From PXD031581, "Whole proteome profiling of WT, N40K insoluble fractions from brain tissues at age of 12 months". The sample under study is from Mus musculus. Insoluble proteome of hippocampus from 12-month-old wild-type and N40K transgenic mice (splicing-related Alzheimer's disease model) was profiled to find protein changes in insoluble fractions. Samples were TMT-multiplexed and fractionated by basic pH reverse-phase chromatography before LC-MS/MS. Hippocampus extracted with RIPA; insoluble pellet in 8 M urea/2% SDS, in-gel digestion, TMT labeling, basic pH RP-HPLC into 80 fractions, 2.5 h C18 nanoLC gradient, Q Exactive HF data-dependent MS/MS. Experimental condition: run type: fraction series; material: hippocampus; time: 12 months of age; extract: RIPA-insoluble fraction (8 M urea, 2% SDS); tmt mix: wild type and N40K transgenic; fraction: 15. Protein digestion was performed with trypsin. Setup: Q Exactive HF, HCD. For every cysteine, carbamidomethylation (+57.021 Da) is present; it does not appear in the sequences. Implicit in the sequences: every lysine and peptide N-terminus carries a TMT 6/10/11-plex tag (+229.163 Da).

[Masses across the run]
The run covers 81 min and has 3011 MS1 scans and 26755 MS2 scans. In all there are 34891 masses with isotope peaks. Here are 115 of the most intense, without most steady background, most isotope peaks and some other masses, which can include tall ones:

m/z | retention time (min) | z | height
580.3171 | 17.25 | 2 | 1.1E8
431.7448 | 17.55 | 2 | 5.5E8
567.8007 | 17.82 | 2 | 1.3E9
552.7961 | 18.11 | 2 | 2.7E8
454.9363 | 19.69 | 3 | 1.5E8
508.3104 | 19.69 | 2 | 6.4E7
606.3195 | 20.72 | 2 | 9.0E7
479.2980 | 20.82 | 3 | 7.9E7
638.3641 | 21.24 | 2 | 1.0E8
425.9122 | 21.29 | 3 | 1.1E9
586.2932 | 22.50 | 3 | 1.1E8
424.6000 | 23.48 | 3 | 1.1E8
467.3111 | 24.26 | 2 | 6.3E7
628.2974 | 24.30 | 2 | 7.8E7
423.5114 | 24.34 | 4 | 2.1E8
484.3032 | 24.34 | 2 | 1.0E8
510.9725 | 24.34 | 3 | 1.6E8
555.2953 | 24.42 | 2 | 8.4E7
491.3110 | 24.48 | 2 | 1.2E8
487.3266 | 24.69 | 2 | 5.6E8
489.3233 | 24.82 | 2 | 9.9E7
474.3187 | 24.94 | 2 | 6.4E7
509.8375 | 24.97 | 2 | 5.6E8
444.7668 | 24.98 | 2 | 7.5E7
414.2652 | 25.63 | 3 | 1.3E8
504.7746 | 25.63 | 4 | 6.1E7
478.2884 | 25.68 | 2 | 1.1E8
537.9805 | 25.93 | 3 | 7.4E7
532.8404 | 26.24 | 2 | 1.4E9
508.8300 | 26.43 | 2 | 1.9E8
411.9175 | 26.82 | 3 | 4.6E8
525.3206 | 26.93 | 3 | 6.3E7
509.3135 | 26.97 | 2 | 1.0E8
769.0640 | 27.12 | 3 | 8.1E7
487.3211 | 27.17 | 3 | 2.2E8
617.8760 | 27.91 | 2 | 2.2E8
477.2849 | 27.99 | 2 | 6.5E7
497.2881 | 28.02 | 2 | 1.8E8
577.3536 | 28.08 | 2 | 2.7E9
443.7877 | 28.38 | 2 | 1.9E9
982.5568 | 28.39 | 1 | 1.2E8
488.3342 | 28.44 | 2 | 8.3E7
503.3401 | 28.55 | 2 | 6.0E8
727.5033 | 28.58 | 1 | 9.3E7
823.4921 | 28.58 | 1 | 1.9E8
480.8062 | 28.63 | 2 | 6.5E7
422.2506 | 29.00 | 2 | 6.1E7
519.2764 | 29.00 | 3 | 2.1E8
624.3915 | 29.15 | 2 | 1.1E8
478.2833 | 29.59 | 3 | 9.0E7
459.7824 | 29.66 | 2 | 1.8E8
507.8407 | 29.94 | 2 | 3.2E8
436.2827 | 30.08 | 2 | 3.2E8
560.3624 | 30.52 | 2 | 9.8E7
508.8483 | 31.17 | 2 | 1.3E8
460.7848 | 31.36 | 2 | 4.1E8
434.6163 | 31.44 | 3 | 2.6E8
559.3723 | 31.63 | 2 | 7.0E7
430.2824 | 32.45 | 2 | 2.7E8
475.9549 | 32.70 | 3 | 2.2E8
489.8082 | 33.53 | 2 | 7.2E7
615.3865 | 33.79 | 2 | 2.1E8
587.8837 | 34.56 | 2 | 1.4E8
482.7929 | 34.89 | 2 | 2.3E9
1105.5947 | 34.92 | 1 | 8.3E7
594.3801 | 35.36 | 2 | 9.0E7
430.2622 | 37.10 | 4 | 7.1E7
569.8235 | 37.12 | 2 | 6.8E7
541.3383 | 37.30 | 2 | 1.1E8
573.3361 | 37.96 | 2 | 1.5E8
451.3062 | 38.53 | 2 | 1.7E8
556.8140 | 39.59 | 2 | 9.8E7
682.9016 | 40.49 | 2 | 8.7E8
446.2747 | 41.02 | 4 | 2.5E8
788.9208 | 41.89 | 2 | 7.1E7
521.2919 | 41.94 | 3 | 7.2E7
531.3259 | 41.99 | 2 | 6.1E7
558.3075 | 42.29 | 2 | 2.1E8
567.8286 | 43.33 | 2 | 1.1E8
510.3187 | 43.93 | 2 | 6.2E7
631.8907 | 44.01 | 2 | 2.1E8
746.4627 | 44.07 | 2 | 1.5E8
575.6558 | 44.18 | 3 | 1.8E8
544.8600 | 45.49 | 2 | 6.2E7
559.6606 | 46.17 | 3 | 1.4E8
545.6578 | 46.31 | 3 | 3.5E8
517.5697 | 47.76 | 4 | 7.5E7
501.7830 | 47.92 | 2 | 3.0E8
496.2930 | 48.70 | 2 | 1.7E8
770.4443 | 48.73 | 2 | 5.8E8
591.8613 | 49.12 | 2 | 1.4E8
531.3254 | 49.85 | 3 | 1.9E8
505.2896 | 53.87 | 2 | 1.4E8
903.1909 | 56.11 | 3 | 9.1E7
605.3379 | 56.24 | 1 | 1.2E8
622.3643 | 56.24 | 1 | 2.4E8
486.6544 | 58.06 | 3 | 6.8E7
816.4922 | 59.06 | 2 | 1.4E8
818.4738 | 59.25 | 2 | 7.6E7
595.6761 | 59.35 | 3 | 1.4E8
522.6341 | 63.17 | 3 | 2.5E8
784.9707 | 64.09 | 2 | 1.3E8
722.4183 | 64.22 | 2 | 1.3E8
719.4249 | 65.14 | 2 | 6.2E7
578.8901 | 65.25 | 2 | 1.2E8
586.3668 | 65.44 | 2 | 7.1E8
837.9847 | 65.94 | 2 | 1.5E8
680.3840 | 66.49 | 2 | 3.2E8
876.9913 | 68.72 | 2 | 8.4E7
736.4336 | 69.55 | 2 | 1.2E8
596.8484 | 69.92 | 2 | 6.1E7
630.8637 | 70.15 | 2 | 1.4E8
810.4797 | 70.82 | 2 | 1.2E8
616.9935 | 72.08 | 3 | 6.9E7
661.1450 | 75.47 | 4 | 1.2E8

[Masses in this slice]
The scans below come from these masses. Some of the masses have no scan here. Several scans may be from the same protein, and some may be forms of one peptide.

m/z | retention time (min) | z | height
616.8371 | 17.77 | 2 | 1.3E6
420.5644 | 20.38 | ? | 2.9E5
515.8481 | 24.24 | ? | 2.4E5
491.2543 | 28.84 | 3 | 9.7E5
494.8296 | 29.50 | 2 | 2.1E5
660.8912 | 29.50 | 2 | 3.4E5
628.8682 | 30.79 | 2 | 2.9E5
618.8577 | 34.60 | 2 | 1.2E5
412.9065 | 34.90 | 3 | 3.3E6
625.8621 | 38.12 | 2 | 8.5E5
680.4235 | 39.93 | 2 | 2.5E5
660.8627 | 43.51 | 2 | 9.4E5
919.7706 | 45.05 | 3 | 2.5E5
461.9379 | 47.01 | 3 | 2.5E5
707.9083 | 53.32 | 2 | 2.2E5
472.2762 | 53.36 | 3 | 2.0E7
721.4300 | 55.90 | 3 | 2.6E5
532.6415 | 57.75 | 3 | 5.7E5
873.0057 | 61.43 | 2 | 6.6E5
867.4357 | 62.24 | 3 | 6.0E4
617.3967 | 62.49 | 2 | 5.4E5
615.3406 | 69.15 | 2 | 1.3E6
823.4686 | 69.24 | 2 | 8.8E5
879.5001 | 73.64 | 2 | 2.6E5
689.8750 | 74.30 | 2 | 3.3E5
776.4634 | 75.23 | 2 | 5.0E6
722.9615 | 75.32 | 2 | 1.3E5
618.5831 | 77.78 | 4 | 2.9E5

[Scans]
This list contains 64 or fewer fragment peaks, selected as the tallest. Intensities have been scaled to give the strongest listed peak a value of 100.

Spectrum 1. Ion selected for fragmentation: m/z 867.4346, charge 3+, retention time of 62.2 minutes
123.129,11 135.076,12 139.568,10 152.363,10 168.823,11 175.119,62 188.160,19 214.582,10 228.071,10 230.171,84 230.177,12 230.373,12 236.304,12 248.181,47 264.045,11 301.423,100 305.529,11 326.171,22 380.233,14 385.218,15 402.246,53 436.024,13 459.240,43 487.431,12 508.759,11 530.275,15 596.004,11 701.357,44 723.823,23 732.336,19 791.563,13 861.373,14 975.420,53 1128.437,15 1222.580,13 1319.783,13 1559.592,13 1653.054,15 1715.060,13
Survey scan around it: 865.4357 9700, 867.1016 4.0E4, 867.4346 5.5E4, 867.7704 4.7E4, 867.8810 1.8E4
Fragment annotation:
mz,ion
175.119,y1
402.246,y3
701.357,y6
459.240,b2
732.336,b5
861.373,b6
975.420,b7
385.218,y3-NH3
326.171,internal PLD
230.171,tag ion
Proposed sequence: NDSGEENVPLDLTREPSDNLR isolated at M+1 - very likely
From: Rapamycin-insensitive companion of mTOR (Rictor, Q6QI06)

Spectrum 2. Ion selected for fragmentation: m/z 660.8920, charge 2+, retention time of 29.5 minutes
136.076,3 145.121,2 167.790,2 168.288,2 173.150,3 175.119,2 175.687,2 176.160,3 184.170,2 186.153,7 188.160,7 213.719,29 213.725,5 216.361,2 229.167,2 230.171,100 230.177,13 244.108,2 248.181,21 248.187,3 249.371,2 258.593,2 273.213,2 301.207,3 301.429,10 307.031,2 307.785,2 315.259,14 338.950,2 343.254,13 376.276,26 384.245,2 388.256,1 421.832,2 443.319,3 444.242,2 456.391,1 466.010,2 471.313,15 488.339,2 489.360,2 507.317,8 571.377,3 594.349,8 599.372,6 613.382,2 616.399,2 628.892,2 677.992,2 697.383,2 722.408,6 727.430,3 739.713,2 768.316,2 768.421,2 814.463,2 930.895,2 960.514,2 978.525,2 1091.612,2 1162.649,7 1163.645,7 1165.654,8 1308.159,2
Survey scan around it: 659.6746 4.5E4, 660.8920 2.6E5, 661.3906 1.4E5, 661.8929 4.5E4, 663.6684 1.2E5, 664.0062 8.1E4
Fragment annotation:
mz,ion
376.276,y1
507.317,y2
594.349,y3
722.408,y4
978.525,y6
343.254,b1
471.313,b2
599.372,b3
727.430,b4
814.463,b5
960.514,y6-H2O
315.259,a1
443.319,a2
571.377,a3
230.171,tag ion
Proposed sequence: LQQQSMK - near certain
From: Forkhead-associated domain-containing protein 1 (Fhad1, A6PWD2)

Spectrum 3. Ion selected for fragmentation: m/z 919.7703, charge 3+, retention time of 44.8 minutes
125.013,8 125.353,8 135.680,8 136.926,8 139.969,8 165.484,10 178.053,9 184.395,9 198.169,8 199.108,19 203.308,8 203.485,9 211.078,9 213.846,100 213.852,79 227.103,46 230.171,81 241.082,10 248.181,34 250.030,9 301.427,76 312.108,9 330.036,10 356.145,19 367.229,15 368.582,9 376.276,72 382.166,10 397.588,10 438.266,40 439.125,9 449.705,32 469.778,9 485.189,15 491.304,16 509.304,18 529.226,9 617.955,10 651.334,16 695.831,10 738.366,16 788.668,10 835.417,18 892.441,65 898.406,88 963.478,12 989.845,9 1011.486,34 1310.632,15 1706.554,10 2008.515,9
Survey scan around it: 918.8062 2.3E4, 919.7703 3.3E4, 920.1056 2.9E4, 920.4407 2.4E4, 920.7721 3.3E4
Fragment annotation:
mz,ion
376.276,y1
491.304,y2
651.334,y3
738.366,y4
835.417,y5
892.441,y6
963.478,y7
367.229,b1
438.266,b2
509.304,b3
898.406,b7
449.705,b7++
1011.486,b8
1310.632,b11
356.145,internal PEE
485.189,internal PEEE
230.171,tag ion
Proposed sequence: HAAGCGDIIADPEEEAGPSCDK - near certain
From: Isoform 2 of APC membrane recruitment protein 2 (Amer2, Q8CCJ4-2)

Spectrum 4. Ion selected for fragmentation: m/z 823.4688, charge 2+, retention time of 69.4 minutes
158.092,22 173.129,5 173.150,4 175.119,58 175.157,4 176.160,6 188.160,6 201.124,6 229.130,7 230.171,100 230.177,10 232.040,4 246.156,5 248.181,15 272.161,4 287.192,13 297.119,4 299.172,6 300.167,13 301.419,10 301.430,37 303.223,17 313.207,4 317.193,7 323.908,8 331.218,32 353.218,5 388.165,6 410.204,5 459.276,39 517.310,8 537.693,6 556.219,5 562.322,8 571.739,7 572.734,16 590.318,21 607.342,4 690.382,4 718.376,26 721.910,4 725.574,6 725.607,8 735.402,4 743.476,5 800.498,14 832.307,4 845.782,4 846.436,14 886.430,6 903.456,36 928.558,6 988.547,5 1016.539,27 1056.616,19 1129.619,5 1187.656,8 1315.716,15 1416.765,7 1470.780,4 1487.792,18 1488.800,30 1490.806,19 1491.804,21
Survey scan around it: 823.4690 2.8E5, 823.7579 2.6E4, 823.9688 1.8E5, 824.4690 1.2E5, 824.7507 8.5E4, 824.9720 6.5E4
Fragment annotation:
mz,ion
175.119,y1
246.156,y2
317.193,y3
517.310,y5
743.476,y7
800.498,y8
928.558,y9
1056.616,y10
1187.656,y11
1315.716,y12
331.218,b1
459.276,b2
590.318,b3
718.376,b4
846.436,b5
903.456,b6
1016.539,b7
1129.619,b8
158.092,y1-NH3
229.130,y2-NH3
300.167,y3-NH3
886.430,b6-NH3
303.223,a1
562.322,a3
690.382,a4
988.547,a7
173.129,internal IS-CO
201.124,internal IS
272.161,internal SIA
299.172,internal QGL
388.165,internal QMQ
230.171,tag ion
Proposed sequence: TQMQQGLISIAAR - near certain
From: Ral GTPase-activating protein subunit alpha-1 (Ralgapa1, Q6GYP7)

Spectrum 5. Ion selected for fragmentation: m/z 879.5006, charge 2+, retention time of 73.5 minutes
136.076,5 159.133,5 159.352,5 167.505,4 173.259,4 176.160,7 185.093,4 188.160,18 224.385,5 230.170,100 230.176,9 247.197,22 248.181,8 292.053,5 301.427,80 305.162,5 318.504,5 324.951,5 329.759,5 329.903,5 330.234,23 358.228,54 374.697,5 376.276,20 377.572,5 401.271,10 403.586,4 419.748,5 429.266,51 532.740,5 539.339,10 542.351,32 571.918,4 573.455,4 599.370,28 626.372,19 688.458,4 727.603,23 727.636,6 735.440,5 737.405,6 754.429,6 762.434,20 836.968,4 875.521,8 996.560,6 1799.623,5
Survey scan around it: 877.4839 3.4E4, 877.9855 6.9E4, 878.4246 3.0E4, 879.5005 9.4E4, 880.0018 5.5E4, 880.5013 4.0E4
Fragment annotation:
mz,ion
376.276,y1
539.339,y2
626.372,y3
754.429,y4
996.560,y6
358.228,b1
429.266,b2
542.351,b3
599.370,b4
762.434,b5
875.521,b6
737.405,y4-NH3
330.234,a1
401.271,a2
136.076,Imm-Y
230.170,tag ion
Proposed sequence: QALGYLEQSYK - near certain
From: Nuclear pore complex protein Nup93 (Nup93, Q8BJ71)

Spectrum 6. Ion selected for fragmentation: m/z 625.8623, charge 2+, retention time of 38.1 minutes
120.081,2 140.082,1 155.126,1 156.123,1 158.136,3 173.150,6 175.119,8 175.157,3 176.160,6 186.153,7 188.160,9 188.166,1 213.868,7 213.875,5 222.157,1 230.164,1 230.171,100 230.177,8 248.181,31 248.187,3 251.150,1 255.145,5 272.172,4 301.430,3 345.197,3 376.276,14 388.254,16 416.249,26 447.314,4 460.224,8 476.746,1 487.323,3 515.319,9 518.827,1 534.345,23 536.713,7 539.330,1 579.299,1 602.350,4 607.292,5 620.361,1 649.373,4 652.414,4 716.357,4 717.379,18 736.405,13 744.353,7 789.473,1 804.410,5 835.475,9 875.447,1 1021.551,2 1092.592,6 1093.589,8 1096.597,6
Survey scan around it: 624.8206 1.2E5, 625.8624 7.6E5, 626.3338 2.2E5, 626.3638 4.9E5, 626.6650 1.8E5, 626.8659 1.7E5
Fragment annotation:
mz,ion
376.276,y1
447.314,y2
534.345,y3
649.373,y4
736.405,y5
835.475,y6
416.249,b1
515.319,b2
602.350,b3
717.379,b4
804.410,b5
875.447,b6
388.254,a1
487.323,a2
230.171,tag ion
Proposed sequence: WVSDSAK - near certain
From: Dual E2 ubiquitin-conjugating enzyme/E3 ubiquitin-protein ligase BIRC6 (Birc6, O88738)

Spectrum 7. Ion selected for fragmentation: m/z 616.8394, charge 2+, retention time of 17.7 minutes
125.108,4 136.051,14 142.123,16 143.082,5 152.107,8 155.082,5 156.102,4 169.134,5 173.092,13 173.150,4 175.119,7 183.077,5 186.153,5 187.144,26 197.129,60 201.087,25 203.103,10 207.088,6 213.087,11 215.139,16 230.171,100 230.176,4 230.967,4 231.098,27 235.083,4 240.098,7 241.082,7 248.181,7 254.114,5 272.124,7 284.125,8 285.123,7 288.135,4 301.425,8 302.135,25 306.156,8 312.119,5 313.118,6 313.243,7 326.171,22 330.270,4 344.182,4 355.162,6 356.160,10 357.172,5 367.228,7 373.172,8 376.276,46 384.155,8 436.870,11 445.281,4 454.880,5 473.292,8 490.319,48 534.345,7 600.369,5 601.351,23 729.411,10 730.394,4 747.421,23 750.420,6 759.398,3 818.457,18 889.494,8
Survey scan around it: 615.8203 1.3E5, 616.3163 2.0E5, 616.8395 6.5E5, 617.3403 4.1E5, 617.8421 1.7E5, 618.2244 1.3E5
Fragment annotation: none made
Proposed sequence: unknown

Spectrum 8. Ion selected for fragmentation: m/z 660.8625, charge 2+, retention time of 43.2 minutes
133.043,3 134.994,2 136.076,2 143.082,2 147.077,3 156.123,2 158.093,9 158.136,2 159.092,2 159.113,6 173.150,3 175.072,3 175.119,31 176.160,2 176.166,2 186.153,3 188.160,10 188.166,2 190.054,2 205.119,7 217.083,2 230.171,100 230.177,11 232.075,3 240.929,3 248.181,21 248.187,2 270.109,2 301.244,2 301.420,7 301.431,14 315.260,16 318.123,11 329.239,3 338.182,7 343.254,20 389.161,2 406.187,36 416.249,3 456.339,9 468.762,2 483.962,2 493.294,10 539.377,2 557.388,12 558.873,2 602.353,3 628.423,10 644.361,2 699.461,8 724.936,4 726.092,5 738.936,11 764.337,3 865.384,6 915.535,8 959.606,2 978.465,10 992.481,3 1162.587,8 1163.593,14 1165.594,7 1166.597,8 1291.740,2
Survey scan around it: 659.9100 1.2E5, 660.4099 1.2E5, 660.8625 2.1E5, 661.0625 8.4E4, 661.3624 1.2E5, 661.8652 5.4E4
Fragment annotation:
mz,ion
175.119,y1
406.187,y3
764.337,y7
865.384,y8
978.465,y9
343.254,b1
456.339,b2
557.388,b3
628.423,b4
699.461,b5
915.535,b7
158.093,y1-NH3
318.123,y2-NH3
389.161,y3-NH3
539.377,b3-H2O
315.260,a1
133.043,Imm-C(cam)
230.171,tag ion
Proposed sequence: ILTAATDACR - near certain
From: Rapamycin-insensitive companion of mTOR (Rictor, Q6QI06)

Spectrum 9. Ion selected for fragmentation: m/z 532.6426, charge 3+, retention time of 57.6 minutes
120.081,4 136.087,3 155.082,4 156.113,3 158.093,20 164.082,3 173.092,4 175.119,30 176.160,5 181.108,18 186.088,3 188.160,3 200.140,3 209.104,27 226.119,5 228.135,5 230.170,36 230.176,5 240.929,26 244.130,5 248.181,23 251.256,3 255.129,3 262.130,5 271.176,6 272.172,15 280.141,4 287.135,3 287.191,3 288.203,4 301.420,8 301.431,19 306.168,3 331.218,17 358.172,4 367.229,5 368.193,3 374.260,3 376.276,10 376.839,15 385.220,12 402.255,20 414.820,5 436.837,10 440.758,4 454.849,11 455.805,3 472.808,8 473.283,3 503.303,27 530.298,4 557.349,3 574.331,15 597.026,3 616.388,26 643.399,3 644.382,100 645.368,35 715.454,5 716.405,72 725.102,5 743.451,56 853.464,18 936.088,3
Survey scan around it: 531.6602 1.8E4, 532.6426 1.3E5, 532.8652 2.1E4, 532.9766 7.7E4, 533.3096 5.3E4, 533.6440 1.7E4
Fragment annotation:
mz,ion
175.119,y1
288.203,y2
473.283,y4
574.331,y5
645.368,y6
716.405,y7
853.464,y8
331.218,b1
402.255,b2
644.382,b4
743.451,b5
440.758,b6++
158.093,y1-NH3
271.176,y2-NH3
385.220,y3-NH3
374.260,a2
503.303,a3
616.388,a4
715.454,a5
155.082,internal AT-H2O
173.092,internal AT
181.108,internal HA-CO
186.088,internal AN
200.140,internal NL-CO
209.104,internal HA
226.119,internal AAT-H2O
228.135,internal NL
244.130,internal AAT
280.141,internal HAA
287.135,internal TAN
358.172,internal ATAN
230.170,tag ion
Proposed sequence: TAEIVHAATANLR - near certain
From: Dual E2 ubiquitin-conjugating enzyme/E3 ubiquitin-protein ligase BIRC6 (Birc6, O88738)

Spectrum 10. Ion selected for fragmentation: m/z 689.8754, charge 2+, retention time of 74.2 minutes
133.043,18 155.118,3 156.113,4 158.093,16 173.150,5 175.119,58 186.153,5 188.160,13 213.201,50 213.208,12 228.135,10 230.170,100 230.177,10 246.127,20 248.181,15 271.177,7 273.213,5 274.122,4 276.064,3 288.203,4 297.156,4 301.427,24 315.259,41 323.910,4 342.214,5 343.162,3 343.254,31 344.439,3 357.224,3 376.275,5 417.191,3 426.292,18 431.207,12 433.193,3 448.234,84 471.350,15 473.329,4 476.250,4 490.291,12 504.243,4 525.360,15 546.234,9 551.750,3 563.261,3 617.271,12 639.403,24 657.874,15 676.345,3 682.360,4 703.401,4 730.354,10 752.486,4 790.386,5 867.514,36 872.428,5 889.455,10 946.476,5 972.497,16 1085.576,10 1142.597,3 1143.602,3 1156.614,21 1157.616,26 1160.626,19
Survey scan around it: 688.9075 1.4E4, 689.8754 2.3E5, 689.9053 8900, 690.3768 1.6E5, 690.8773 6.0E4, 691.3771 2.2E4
Fragment annotation:
mz,ion
175.119,y1
288.203,y2
448.234,y3
563.261,y4
676.345,y5
790.386,y6
889.455,y7
343.254,b1
490.291,b2
703.401,b4
158.093,y1-NH3
271.177,y2-NH3
431.207,y3-NH3
546.234,y4-NH3
872.428,y7-NH3
972.497,y8-CH4SO
426.292,b2-CH4SO
525.360,b3-CH4SO
639.403,b4-CH4SO
752.486,b5-CH4SO
867.514,b6-CH4SO
315.259,a1
657.874,p-CH4SO++
343.162,internal NLD
133.043,Imm-C(cam)
230.170,tag ion
Proposed sequence: LM(ox)VNLDCIR - near certain
From: Neurexin-3 (Nrxn3, Q6P9K9)

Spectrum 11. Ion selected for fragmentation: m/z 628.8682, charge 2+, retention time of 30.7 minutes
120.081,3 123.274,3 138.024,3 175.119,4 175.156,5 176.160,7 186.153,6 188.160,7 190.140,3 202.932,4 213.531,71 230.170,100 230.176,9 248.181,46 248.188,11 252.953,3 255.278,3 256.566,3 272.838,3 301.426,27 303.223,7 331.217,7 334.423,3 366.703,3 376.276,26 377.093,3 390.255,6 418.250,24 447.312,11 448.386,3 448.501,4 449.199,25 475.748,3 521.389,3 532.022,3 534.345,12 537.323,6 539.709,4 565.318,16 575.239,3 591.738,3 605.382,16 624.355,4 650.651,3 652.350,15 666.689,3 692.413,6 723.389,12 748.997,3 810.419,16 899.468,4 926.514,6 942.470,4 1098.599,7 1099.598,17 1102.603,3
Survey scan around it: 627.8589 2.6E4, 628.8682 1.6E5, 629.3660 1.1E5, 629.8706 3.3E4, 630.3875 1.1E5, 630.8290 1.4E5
Fragment annotation:
mz,ion
376.276,y1
447.312,y2
534.345,y3
605.382,y4
692.413,y5
926.514,y7
331.217,b1
418.250,b2
565.318,b3
652.350,b4
723.389,b5
810.419,b6
303.223,a1
390.255,a2
537.323,a3
624.355,a4
120.081,Imm-F
230.170,tag ion
Proposed sequence: TSFSASAK - near certain
From: Netrin receptor DCC (Dcc, P70211)

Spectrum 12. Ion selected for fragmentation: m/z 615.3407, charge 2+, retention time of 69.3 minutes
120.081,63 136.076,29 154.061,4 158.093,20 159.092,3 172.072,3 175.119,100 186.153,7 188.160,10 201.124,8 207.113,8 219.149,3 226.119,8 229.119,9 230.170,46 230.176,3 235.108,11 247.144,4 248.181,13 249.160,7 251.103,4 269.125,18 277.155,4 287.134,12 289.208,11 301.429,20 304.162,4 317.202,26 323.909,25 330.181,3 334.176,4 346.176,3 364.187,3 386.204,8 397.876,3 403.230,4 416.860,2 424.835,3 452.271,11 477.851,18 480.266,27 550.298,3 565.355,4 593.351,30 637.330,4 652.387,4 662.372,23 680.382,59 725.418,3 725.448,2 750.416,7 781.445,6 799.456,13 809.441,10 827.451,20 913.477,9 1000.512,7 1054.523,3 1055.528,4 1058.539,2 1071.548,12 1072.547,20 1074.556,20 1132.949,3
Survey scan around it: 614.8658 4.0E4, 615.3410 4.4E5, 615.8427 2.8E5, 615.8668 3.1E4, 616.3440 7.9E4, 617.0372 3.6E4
Fragment annotation:
mz,ion
175.119,y1
304.162,y2
403.230,y3
550.298,y4
637.330,y5
750.416,y6
913.477,y7
317.202,b1
480.266,b2
593.351,b3
680.382,b4
827.451,b5
158.093,y1-NH3
287.134,y2-NH3
386.204,y3-NH3
662.372,b4-H2O
809.441,b5-H2O
289.208,a1
452.271,a2
565.355,a3
652.387,a4
799.456,a5
201.124,internal LS
207.113,internal SF-CO
219.149,internal FV-CO
229.119,internal VE
235.108,internal SF
247.144,internal FV
249.160,internal YL-CO
277.155,internal YL
334.176,internal SFV
346.176,internal YLS-H2O
364.187,internal YLS
120.081,Imm-F
136.076,Imm-Y
230.170,tag ion
Proposed sequence: SYLSFVER - near certain
From: BMP/retinoic acid-inducible neural-specific protein 1 (Brinp1, Q920P3)

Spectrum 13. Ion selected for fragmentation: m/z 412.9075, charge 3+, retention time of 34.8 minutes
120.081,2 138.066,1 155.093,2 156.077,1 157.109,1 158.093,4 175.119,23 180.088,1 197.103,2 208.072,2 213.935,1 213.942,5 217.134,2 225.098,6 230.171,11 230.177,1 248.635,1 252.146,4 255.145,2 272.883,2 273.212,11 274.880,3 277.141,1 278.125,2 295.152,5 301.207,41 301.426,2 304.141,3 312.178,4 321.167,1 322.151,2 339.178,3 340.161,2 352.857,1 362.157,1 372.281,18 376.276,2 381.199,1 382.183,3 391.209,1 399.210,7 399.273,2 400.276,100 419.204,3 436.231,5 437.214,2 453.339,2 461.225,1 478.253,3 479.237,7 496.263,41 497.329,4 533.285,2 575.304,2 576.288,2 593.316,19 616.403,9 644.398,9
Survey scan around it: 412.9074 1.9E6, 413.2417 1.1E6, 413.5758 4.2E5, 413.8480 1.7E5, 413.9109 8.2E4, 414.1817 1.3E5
Fragment annotation:
mz,ion
175.119,y1
312.178,y2
399.210,y3
496.263,y4
248.635,y4++
593.316,y5
301.207,b1
400.276,b2
497.329,b3
644.398,b4
157.109,y1-H2O
158.093,y1-NH3
295.152,y2-NH3
381.199,y3-H2O
382.183,y3-NH3
478.253,y4-H2O
479.237,y4-NH3
575.304,y5-H2O
576.288,y5-NH3
273.212,a1
372.281,a2
616.403,a4
197.103,internal SH-CO
225.098,internal SH
304.141,internal PSH-H2O
322.151,internal PSH
419.204,internal PPSH
120.081,Imm-F
230.171,tag ion
Proposed sequence: AVPFPPSHR - near certain
From: Protein phosphatase 3 catalytic subunit alpha (Ppp3ca, P63328)

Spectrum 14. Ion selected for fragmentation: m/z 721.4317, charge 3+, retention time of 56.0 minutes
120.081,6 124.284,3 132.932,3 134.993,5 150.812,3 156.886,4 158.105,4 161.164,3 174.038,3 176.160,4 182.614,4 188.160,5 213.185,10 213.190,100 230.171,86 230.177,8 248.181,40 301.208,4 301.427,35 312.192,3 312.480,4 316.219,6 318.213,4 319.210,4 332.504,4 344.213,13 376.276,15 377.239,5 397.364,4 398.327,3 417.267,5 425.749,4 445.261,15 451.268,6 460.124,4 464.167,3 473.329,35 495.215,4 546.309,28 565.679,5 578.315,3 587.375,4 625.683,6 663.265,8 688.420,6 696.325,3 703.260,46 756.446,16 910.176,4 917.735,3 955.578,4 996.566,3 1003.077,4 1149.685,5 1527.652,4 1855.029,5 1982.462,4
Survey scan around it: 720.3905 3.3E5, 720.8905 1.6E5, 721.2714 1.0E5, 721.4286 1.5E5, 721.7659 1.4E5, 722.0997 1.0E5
Fragment annotation:
mz,ion
376.276,y1
473.329,y2
587.375,y3
688.420,y4
955.578,y7
1149.685,y9
344.213,b1
445.261,b2
546.309,b3
756.446,b5
996.566,b7-NH3
316.219,a1
417.267,a2
312.192,internal TPL
230.171,tag ion
Proposed sequence: NTTPLTRPPPGLTNPK - near certain
From: Trinucleotide repeat-containing gene 6B protein (Tnrc6b, Q8BKI2)

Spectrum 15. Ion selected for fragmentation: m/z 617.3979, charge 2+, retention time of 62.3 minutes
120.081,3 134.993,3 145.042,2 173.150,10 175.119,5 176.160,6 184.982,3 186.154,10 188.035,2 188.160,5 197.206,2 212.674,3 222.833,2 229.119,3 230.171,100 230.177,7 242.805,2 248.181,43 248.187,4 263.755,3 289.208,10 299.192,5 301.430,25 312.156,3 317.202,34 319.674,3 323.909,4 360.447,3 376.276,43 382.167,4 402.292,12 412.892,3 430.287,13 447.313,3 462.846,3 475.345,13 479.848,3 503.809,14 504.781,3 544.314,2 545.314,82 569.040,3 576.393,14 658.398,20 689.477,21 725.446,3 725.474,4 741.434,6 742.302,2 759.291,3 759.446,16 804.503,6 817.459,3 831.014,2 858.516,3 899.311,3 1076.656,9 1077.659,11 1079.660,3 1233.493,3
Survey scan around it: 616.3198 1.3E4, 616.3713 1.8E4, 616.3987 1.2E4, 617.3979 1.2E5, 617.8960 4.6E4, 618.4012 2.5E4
Fragment annotation:
mz,ion
376.276,y1
475.345,y2
576.393,y3
689.477,y4
804.503,y5
317.202,b1
430.287,b2
545.314,b3
658.398,b4
759.446,b5
858.516,b6
741.434,b5-H2O
289.208,a1
402.292,a2
229.119,internal ID
230.171,tag ion
Proposed sequence: SIDLTVK - very likely; alternatively SLDLTVK - long shot
Leucine and isoleucine cannot be told apart here.
From: Dual E2 ubiquitin-conjugating enzyme/E3 ubiquitin-protein ligase BIRC6 (Birc6, O88738) (or a close relative)

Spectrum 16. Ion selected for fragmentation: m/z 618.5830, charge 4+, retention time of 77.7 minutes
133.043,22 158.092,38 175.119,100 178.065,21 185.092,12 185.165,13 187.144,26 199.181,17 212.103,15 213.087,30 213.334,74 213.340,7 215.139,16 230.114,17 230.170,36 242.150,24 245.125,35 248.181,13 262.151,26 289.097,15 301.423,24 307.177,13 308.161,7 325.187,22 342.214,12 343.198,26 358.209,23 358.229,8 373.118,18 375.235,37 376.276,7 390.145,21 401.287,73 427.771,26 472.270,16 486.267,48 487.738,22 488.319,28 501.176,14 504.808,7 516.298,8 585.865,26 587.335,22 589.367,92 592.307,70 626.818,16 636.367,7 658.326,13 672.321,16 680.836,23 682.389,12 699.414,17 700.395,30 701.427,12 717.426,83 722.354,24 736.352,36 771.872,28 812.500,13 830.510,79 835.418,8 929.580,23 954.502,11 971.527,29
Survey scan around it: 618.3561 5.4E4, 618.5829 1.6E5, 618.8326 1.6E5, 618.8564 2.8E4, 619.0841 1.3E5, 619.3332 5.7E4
Fragment annotation:
mz,ion
175.119,y1
262.151,y2
375.235,y3
488.319,y4
589.367,y5
717.426,y6
830.510,y7
929.580,y8
636.367,b3
971.527,b6
486.267,b6++
592.307,b8++
672.321,b9++
736.352,b10++
771.872,b11++
158.092,y1-NH3
245.125,y2-NH3
358.209,y3-NH3
699.414,y6-H2O
700.395,y6-NH3
812.500,y7-H2O
954.502,b6-NH3
185.092,internal PD-CO
187.144,internal TL-CO
212.103,internal QT-H2O
213.087,internal PD
215.139,internal TL
230.114,internal QT
242.150,internal LQ
289.097,internal CQ
325.187,internal LQT-H2O
343.198,internal LQT
373.118,internal PDC
501.176,internal PDCQ
133.043,Imm-C(cam)
230.170,tag ion
Proposed sequence: SYRPTHPDCQAVLQTLLSR - near certain
From: Trinucleotide repeat-containing gene 6B protein (Tnrc6b, Q8BKI2)

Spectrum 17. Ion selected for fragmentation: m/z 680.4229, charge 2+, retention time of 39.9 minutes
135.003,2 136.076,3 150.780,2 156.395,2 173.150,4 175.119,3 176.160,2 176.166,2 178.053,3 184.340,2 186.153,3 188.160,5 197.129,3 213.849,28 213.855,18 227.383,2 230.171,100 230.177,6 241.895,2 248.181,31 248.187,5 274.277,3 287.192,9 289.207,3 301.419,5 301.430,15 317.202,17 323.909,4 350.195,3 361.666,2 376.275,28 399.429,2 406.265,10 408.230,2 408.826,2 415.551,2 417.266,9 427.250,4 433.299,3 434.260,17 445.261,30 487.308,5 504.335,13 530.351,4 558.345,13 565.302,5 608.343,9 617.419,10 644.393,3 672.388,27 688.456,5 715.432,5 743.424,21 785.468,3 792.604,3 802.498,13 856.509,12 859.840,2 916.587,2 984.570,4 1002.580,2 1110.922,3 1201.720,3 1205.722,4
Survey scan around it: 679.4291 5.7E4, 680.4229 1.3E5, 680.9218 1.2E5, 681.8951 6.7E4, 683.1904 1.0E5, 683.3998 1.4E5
Fragment annotation:
mz,ion
376.275,y1
504.335,y2
617.419,y3
688.456,y4
802.498,y5
317.202,b1
445.261,b2
558.345,b3
672.388,b4
743.424,b5
856.509,b6
984.570,b7
487.308,y2-NH3
785.468,y5-NH3
427.250,b2-H2O
289.207,a1
417.266,a2
530.351,a3
644.393,a4
715.432,a5
230.171,tag ion
Proposed sequence: SQINALQK - near certain
From: Forkhead-associated domain-containing protein 1 (Fhad1, A6PWD2)

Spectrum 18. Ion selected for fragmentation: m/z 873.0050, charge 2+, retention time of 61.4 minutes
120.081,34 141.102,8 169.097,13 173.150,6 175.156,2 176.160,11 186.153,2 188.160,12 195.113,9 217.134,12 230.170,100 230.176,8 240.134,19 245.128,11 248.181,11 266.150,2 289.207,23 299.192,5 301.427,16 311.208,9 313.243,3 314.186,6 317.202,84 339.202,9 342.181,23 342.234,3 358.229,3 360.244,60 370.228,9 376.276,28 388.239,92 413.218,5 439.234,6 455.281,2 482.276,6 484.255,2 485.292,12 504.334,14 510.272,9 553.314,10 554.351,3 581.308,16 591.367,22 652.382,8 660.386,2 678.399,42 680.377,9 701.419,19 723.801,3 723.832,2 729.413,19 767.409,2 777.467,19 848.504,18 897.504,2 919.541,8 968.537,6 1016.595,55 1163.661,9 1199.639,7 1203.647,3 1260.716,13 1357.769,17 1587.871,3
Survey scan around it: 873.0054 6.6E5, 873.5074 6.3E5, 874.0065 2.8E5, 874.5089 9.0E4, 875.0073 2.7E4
Fragment annotation:
mz,ion
376.276,y1
504.334,y2
591.367,y3
678.399,y4
777.467,y5
848.504,y6
919.541,y7
1016.595,y8
1163.661,y9
1260.716,y10
1357.769,y11
317.202,b1
388.239,b2
485.292,b3
729.413,b5
897.504,b7
968.537,b8
660.386,y4-H2O
370.228,b2-H2O
289.207,a1
360.244,a2
701.419,a5
141.102,internal AP-CO
169.097,internal AP
195.113,internal PP
217.134,internal PF-CO
240.134,internal PAA
245.128,internal PF
266.150,internal APP
339.202,internal PAAV
342.181,internal PPF
413.218,internal APPF
439.234,internal PPFP
484.255,internal PFPAA
510.272,internal PPFPA
581.308,internal PPFPAA
120.081,Imm-F
230.170,tag ion
Proposed sequence: SAPPFPAAVSSQK - near certain
From: PH and SEC7 domain-containing protein 1 (Psd, Q5DTT2)

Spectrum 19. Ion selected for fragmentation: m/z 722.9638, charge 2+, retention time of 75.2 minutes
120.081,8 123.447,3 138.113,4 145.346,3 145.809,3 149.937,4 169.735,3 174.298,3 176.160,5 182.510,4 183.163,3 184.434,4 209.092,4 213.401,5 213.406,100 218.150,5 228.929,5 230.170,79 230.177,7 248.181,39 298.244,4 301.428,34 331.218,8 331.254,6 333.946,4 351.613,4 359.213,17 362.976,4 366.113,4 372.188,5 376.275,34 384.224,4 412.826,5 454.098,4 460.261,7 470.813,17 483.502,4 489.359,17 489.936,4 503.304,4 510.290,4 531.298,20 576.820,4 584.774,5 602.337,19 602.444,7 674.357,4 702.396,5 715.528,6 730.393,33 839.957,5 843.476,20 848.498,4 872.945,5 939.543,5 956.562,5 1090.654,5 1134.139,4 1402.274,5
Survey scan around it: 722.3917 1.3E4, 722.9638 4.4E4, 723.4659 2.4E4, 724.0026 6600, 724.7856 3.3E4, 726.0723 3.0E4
Fragment annotation:
mz,ion
376.275,y1
489.359,y2
602.444,y3
715.528,y4
359.213,b1
460.261,b2
531.298,b3
602.337,b4
730.393,b5
843.476,b6
956.562,b7
939.543,b7-NH3
331.218,a1
503.304,a3
702.396,a5
372.188,internal TAAQ
384.224,internal AAQL
230.170,tag ion
Proposed sequence: Q(deam)TAAQLILK - near certain
From: Core histone macro-H2A.1 (Macroh2a1, Q9QZQ8)

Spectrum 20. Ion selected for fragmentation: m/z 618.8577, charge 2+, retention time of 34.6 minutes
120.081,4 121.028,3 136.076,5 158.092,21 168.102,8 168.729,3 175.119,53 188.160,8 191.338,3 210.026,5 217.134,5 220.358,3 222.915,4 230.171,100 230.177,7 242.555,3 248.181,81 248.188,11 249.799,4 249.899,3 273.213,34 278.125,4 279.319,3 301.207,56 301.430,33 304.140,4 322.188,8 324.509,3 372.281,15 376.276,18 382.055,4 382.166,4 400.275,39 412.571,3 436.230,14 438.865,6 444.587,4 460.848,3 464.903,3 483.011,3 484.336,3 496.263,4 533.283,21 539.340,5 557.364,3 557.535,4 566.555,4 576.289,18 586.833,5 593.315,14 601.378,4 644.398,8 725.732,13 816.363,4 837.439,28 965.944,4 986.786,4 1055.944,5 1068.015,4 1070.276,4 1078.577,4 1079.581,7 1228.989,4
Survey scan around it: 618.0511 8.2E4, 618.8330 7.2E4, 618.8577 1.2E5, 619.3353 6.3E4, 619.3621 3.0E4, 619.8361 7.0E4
The same neutral mass as scan 13, in a different charge state and at about the same time. Recurring here: scan 13's b1, b2, b4, y1, y4 and y5.
Fragment annotation:
mz,ion
175.119,y1
496.263,y4
593.315,y5
837.439,y7
301.207,b1
400.275,b2
644.398,b4
158.092,y1-NH3
576.289,y5-NH3
273.213,a1
372.281,a2
120.081,Imm-F
230.171,tag ion
Proposed sequence: AVPFPPSHR - very likely
From: Protein phosphatase 3 catalytic subunit alpha (Ppp3ca, P63328)

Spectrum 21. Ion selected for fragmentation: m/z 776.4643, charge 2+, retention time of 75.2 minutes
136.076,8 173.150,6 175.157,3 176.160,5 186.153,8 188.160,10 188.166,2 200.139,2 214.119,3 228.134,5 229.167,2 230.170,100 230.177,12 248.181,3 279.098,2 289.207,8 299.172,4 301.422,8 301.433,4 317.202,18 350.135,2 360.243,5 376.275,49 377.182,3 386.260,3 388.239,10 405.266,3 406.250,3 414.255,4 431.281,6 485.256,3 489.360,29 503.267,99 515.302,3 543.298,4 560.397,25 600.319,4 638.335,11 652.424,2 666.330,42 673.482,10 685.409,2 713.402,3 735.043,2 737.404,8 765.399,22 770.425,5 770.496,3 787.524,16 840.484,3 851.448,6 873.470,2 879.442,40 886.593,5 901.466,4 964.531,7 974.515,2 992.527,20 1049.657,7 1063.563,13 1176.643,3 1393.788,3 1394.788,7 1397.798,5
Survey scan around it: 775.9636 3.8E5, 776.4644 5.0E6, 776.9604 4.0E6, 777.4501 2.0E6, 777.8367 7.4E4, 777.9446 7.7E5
Fragment annotation:
mz,ion
376.275,y1
489.360,y2
560.397,y3
673.482,y4
787.524,y5
886.593,y6
1049.657,y7
317.202,b1
388.239,b2
503.267,b3
666.330,b4
765.399,b5
879.442,b6
992.527,b7
1063.563,b8
1176.643,b9
770.496,y5-NH3
485.256,b3-H2O
974.515,b7-H2O
289.207,a1
360.243,a2
638.335,a4
737.404,a5
851.448,a6
964.531,a7
200.139,internal NL-CO
214.119,internal VN
228.134,internal NL
279.098,internal DY
299.172,internal NLA
350.135,internal ADY
377.182,internal YVN
136.076,Imm-Y
230.170,tag ion
Proposed sequence: SADYVNLALK - near certain
From: Neurexin-3 (Nrxn3, Q6P9K9) (or a close relative)

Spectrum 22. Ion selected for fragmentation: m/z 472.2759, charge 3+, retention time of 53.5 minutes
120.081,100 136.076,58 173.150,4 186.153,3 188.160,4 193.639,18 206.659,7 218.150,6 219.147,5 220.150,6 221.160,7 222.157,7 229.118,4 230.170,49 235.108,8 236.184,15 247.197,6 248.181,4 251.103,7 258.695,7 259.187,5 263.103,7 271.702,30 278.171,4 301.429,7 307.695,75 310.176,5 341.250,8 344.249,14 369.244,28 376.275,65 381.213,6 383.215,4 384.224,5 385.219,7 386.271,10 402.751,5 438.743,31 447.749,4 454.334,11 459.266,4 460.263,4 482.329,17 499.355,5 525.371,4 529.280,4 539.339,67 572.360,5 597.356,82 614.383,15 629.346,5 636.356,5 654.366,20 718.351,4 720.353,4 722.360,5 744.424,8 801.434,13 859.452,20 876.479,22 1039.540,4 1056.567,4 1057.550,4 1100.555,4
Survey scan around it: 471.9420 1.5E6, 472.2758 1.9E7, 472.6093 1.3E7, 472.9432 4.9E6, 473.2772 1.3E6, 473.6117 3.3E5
Fragment annotation:
mz,ion
376.275,y1
539.339,y2
654.366,y3
801.434,y4
386.271,b1
193.639,b1++
499.355,b2
614.383,b3
307.695,b3++
876.479,b5
438.743,b5++
1039.540,b6
636.356,y3-H2O
482.329,b2-NH3
597.356,b3-NH3
744.424,b4-NH3
859.452,b5-NH3
229.118,internal LD
235.108,internal DF-CO
263.103,internal DF
120.081,Imm-F
136.076,Imm-Y
230.170,tag ion
Proposed sequence: RLDFDYK - near certain
From: Endophilin-A1 (Sh3gl2, Q62420) (or a close relative)

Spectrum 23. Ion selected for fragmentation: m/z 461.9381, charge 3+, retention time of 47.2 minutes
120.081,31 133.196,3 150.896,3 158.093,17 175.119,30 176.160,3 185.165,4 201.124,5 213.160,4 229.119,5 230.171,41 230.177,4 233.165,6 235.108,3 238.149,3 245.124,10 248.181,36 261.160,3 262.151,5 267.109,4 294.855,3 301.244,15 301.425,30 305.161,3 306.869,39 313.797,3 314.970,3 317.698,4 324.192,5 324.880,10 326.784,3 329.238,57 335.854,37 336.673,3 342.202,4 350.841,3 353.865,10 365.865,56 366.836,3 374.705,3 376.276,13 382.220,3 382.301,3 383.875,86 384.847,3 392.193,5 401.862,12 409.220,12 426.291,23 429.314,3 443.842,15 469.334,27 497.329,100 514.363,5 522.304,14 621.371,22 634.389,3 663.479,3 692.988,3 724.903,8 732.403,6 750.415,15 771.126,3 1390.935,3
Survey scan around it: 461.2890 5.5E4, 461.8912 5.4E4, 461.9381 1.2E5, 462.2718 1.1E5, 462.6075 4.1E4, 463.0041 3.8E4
Fragment annotation:
mz,ion
175.119,y1
262.151,y2
409.220,y3
522.304,y4
621.371,y5
750.415,y6
329.238,b1
426.291,b2
497.329,b3
634.389,b4
317.698,b4++
382.220,b5++
158.093,y1-NH3
245.124,y2-NH3
392.193,y3-NH3
732.403,y6-H2O
301.244,a1
469.334,a3
185.165,internal VL-CO
201.124,internal EV-CO
213.160,internal VL
229.119,internal EV
233.165,internal LF-CO
235.108,internal FS
261.160,internal LF
267.109,internal HE
324.192,internal EVL-H2O
342.202,internal EVL
120.081,Imm-F
230.171,tag ion
Proposed sequence: VPAHEVLFSR - near certain
From: Dysferlin (Dysf, Q9ESD7)

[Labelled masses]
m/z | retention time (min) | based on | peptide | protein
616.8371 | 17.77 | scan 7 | unassigned | -
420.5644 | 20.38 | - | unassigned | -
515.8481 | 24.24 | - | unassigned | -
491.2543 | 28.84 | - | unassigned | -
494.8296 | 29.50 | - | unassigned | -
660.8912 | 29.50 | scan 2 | LQQQSMK | Fhad1
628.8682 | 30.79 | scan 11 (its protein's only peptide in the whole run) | TSFSASAK | Dcc (rests on one peptide)
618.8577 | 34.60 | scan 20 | AVPFPPSHR | Ppp3ca
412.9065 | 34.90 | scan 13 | AVPFPPSHR | Ppp3ca
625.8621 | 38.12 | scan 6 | WVSDSAK | Birc6
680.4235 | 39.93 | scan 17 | SQINALQK | Fhad1
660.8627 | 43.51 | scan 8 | ILTAATDACR | Rictor
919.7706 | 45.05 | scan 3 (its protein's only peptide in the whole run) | HAAGCGDIIADPEEEAGPSCDK | Amer2 (rests on one peptide)
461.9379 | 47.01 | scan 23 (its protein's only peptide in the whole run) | VPAHEVLFSR | Dysf (rests on one peptide)
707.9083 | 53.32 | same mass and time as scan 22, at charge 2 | RLDFDYK | Sh3gl2 (or a close relative)
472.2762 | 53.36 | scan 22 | RLDFDYK | Sh3gl2 (or a close relative)
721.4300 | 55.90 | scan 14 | NTTPLTRPPPGLTNPK | Tnrc6b
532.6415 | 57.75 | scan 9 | TAEIVHAATANLR | Birc6
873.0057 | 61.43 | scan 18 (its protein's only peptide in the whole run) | SAPPFPAAVSSQK | Psd (rests on one peptide)
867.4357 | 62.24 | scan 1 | NDSGEENVPLDLTREPSDNLR isolated at M+1 | Rictor
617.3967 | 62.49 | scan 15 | SIDLTVK | Birc6 (or a close relative)
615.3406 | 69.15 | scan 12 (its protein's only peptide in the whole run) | SYLSFVER | Brinp1 (rests on one peptide)
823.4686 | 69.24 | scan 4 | TQMQQGLISIAAR | Ralgapa1
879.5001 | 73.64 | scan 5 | QALGYLEQSYK | Nup93
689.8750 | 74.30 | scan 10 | LM(ox)VNLDCIR | Nrxn3
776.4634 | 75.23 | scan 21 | SADYVNLALK | Nrxn3 (or a close relative)
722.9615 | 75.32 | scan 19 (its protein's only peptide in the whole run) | Q(deam)TAAQLILK | Macroh2a1 (rests on one peptide)
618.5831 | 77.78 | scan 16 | SYRPTHPDCQAVLQTLLSR | Tnrc6b

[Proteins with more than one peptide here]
- Scans 1 and 8: 2 peptides of Rapamycin-insensitive companion of mTOR (Rictor, Q6QI06). These scans cover residues 19-39 and 720-729 of its 1708 residues.
- Scans 2 and 17: 2 peptides of Forkhead-associated domain-containing protein 1 (Fhad1, A6PWD2). These scans cover residues 297-304 and 871-877 of its 1420 residues.
- Scans 6, 9 and 15: 3 peptides of Dual E2 ubiquitin-conjugating enzyme/E3 ubiquitin-protein ligase BIRC6 (Birc6, O88738). These scans cover residues 3479-3485, 4025-4031 and 4509-4521 of its 4882 residues. 1 of the peptides could also come from a close relative.
- Scans 10 and 21: 2 peptides of Neurexin-3 (Nrxn3, Q6P9K9). These scans cover residues 302-311 and 745-753 of its 1571 residues. 1 of the peptides could also come from a close relative.
- Scans 14 and 16: 2 peptides of Trinucleotide repeat-containing gene 6B protein (Tnrc6b, Q8BKI2). These scans cover residues 629-647 and 1571-1586 of its 1810 residues.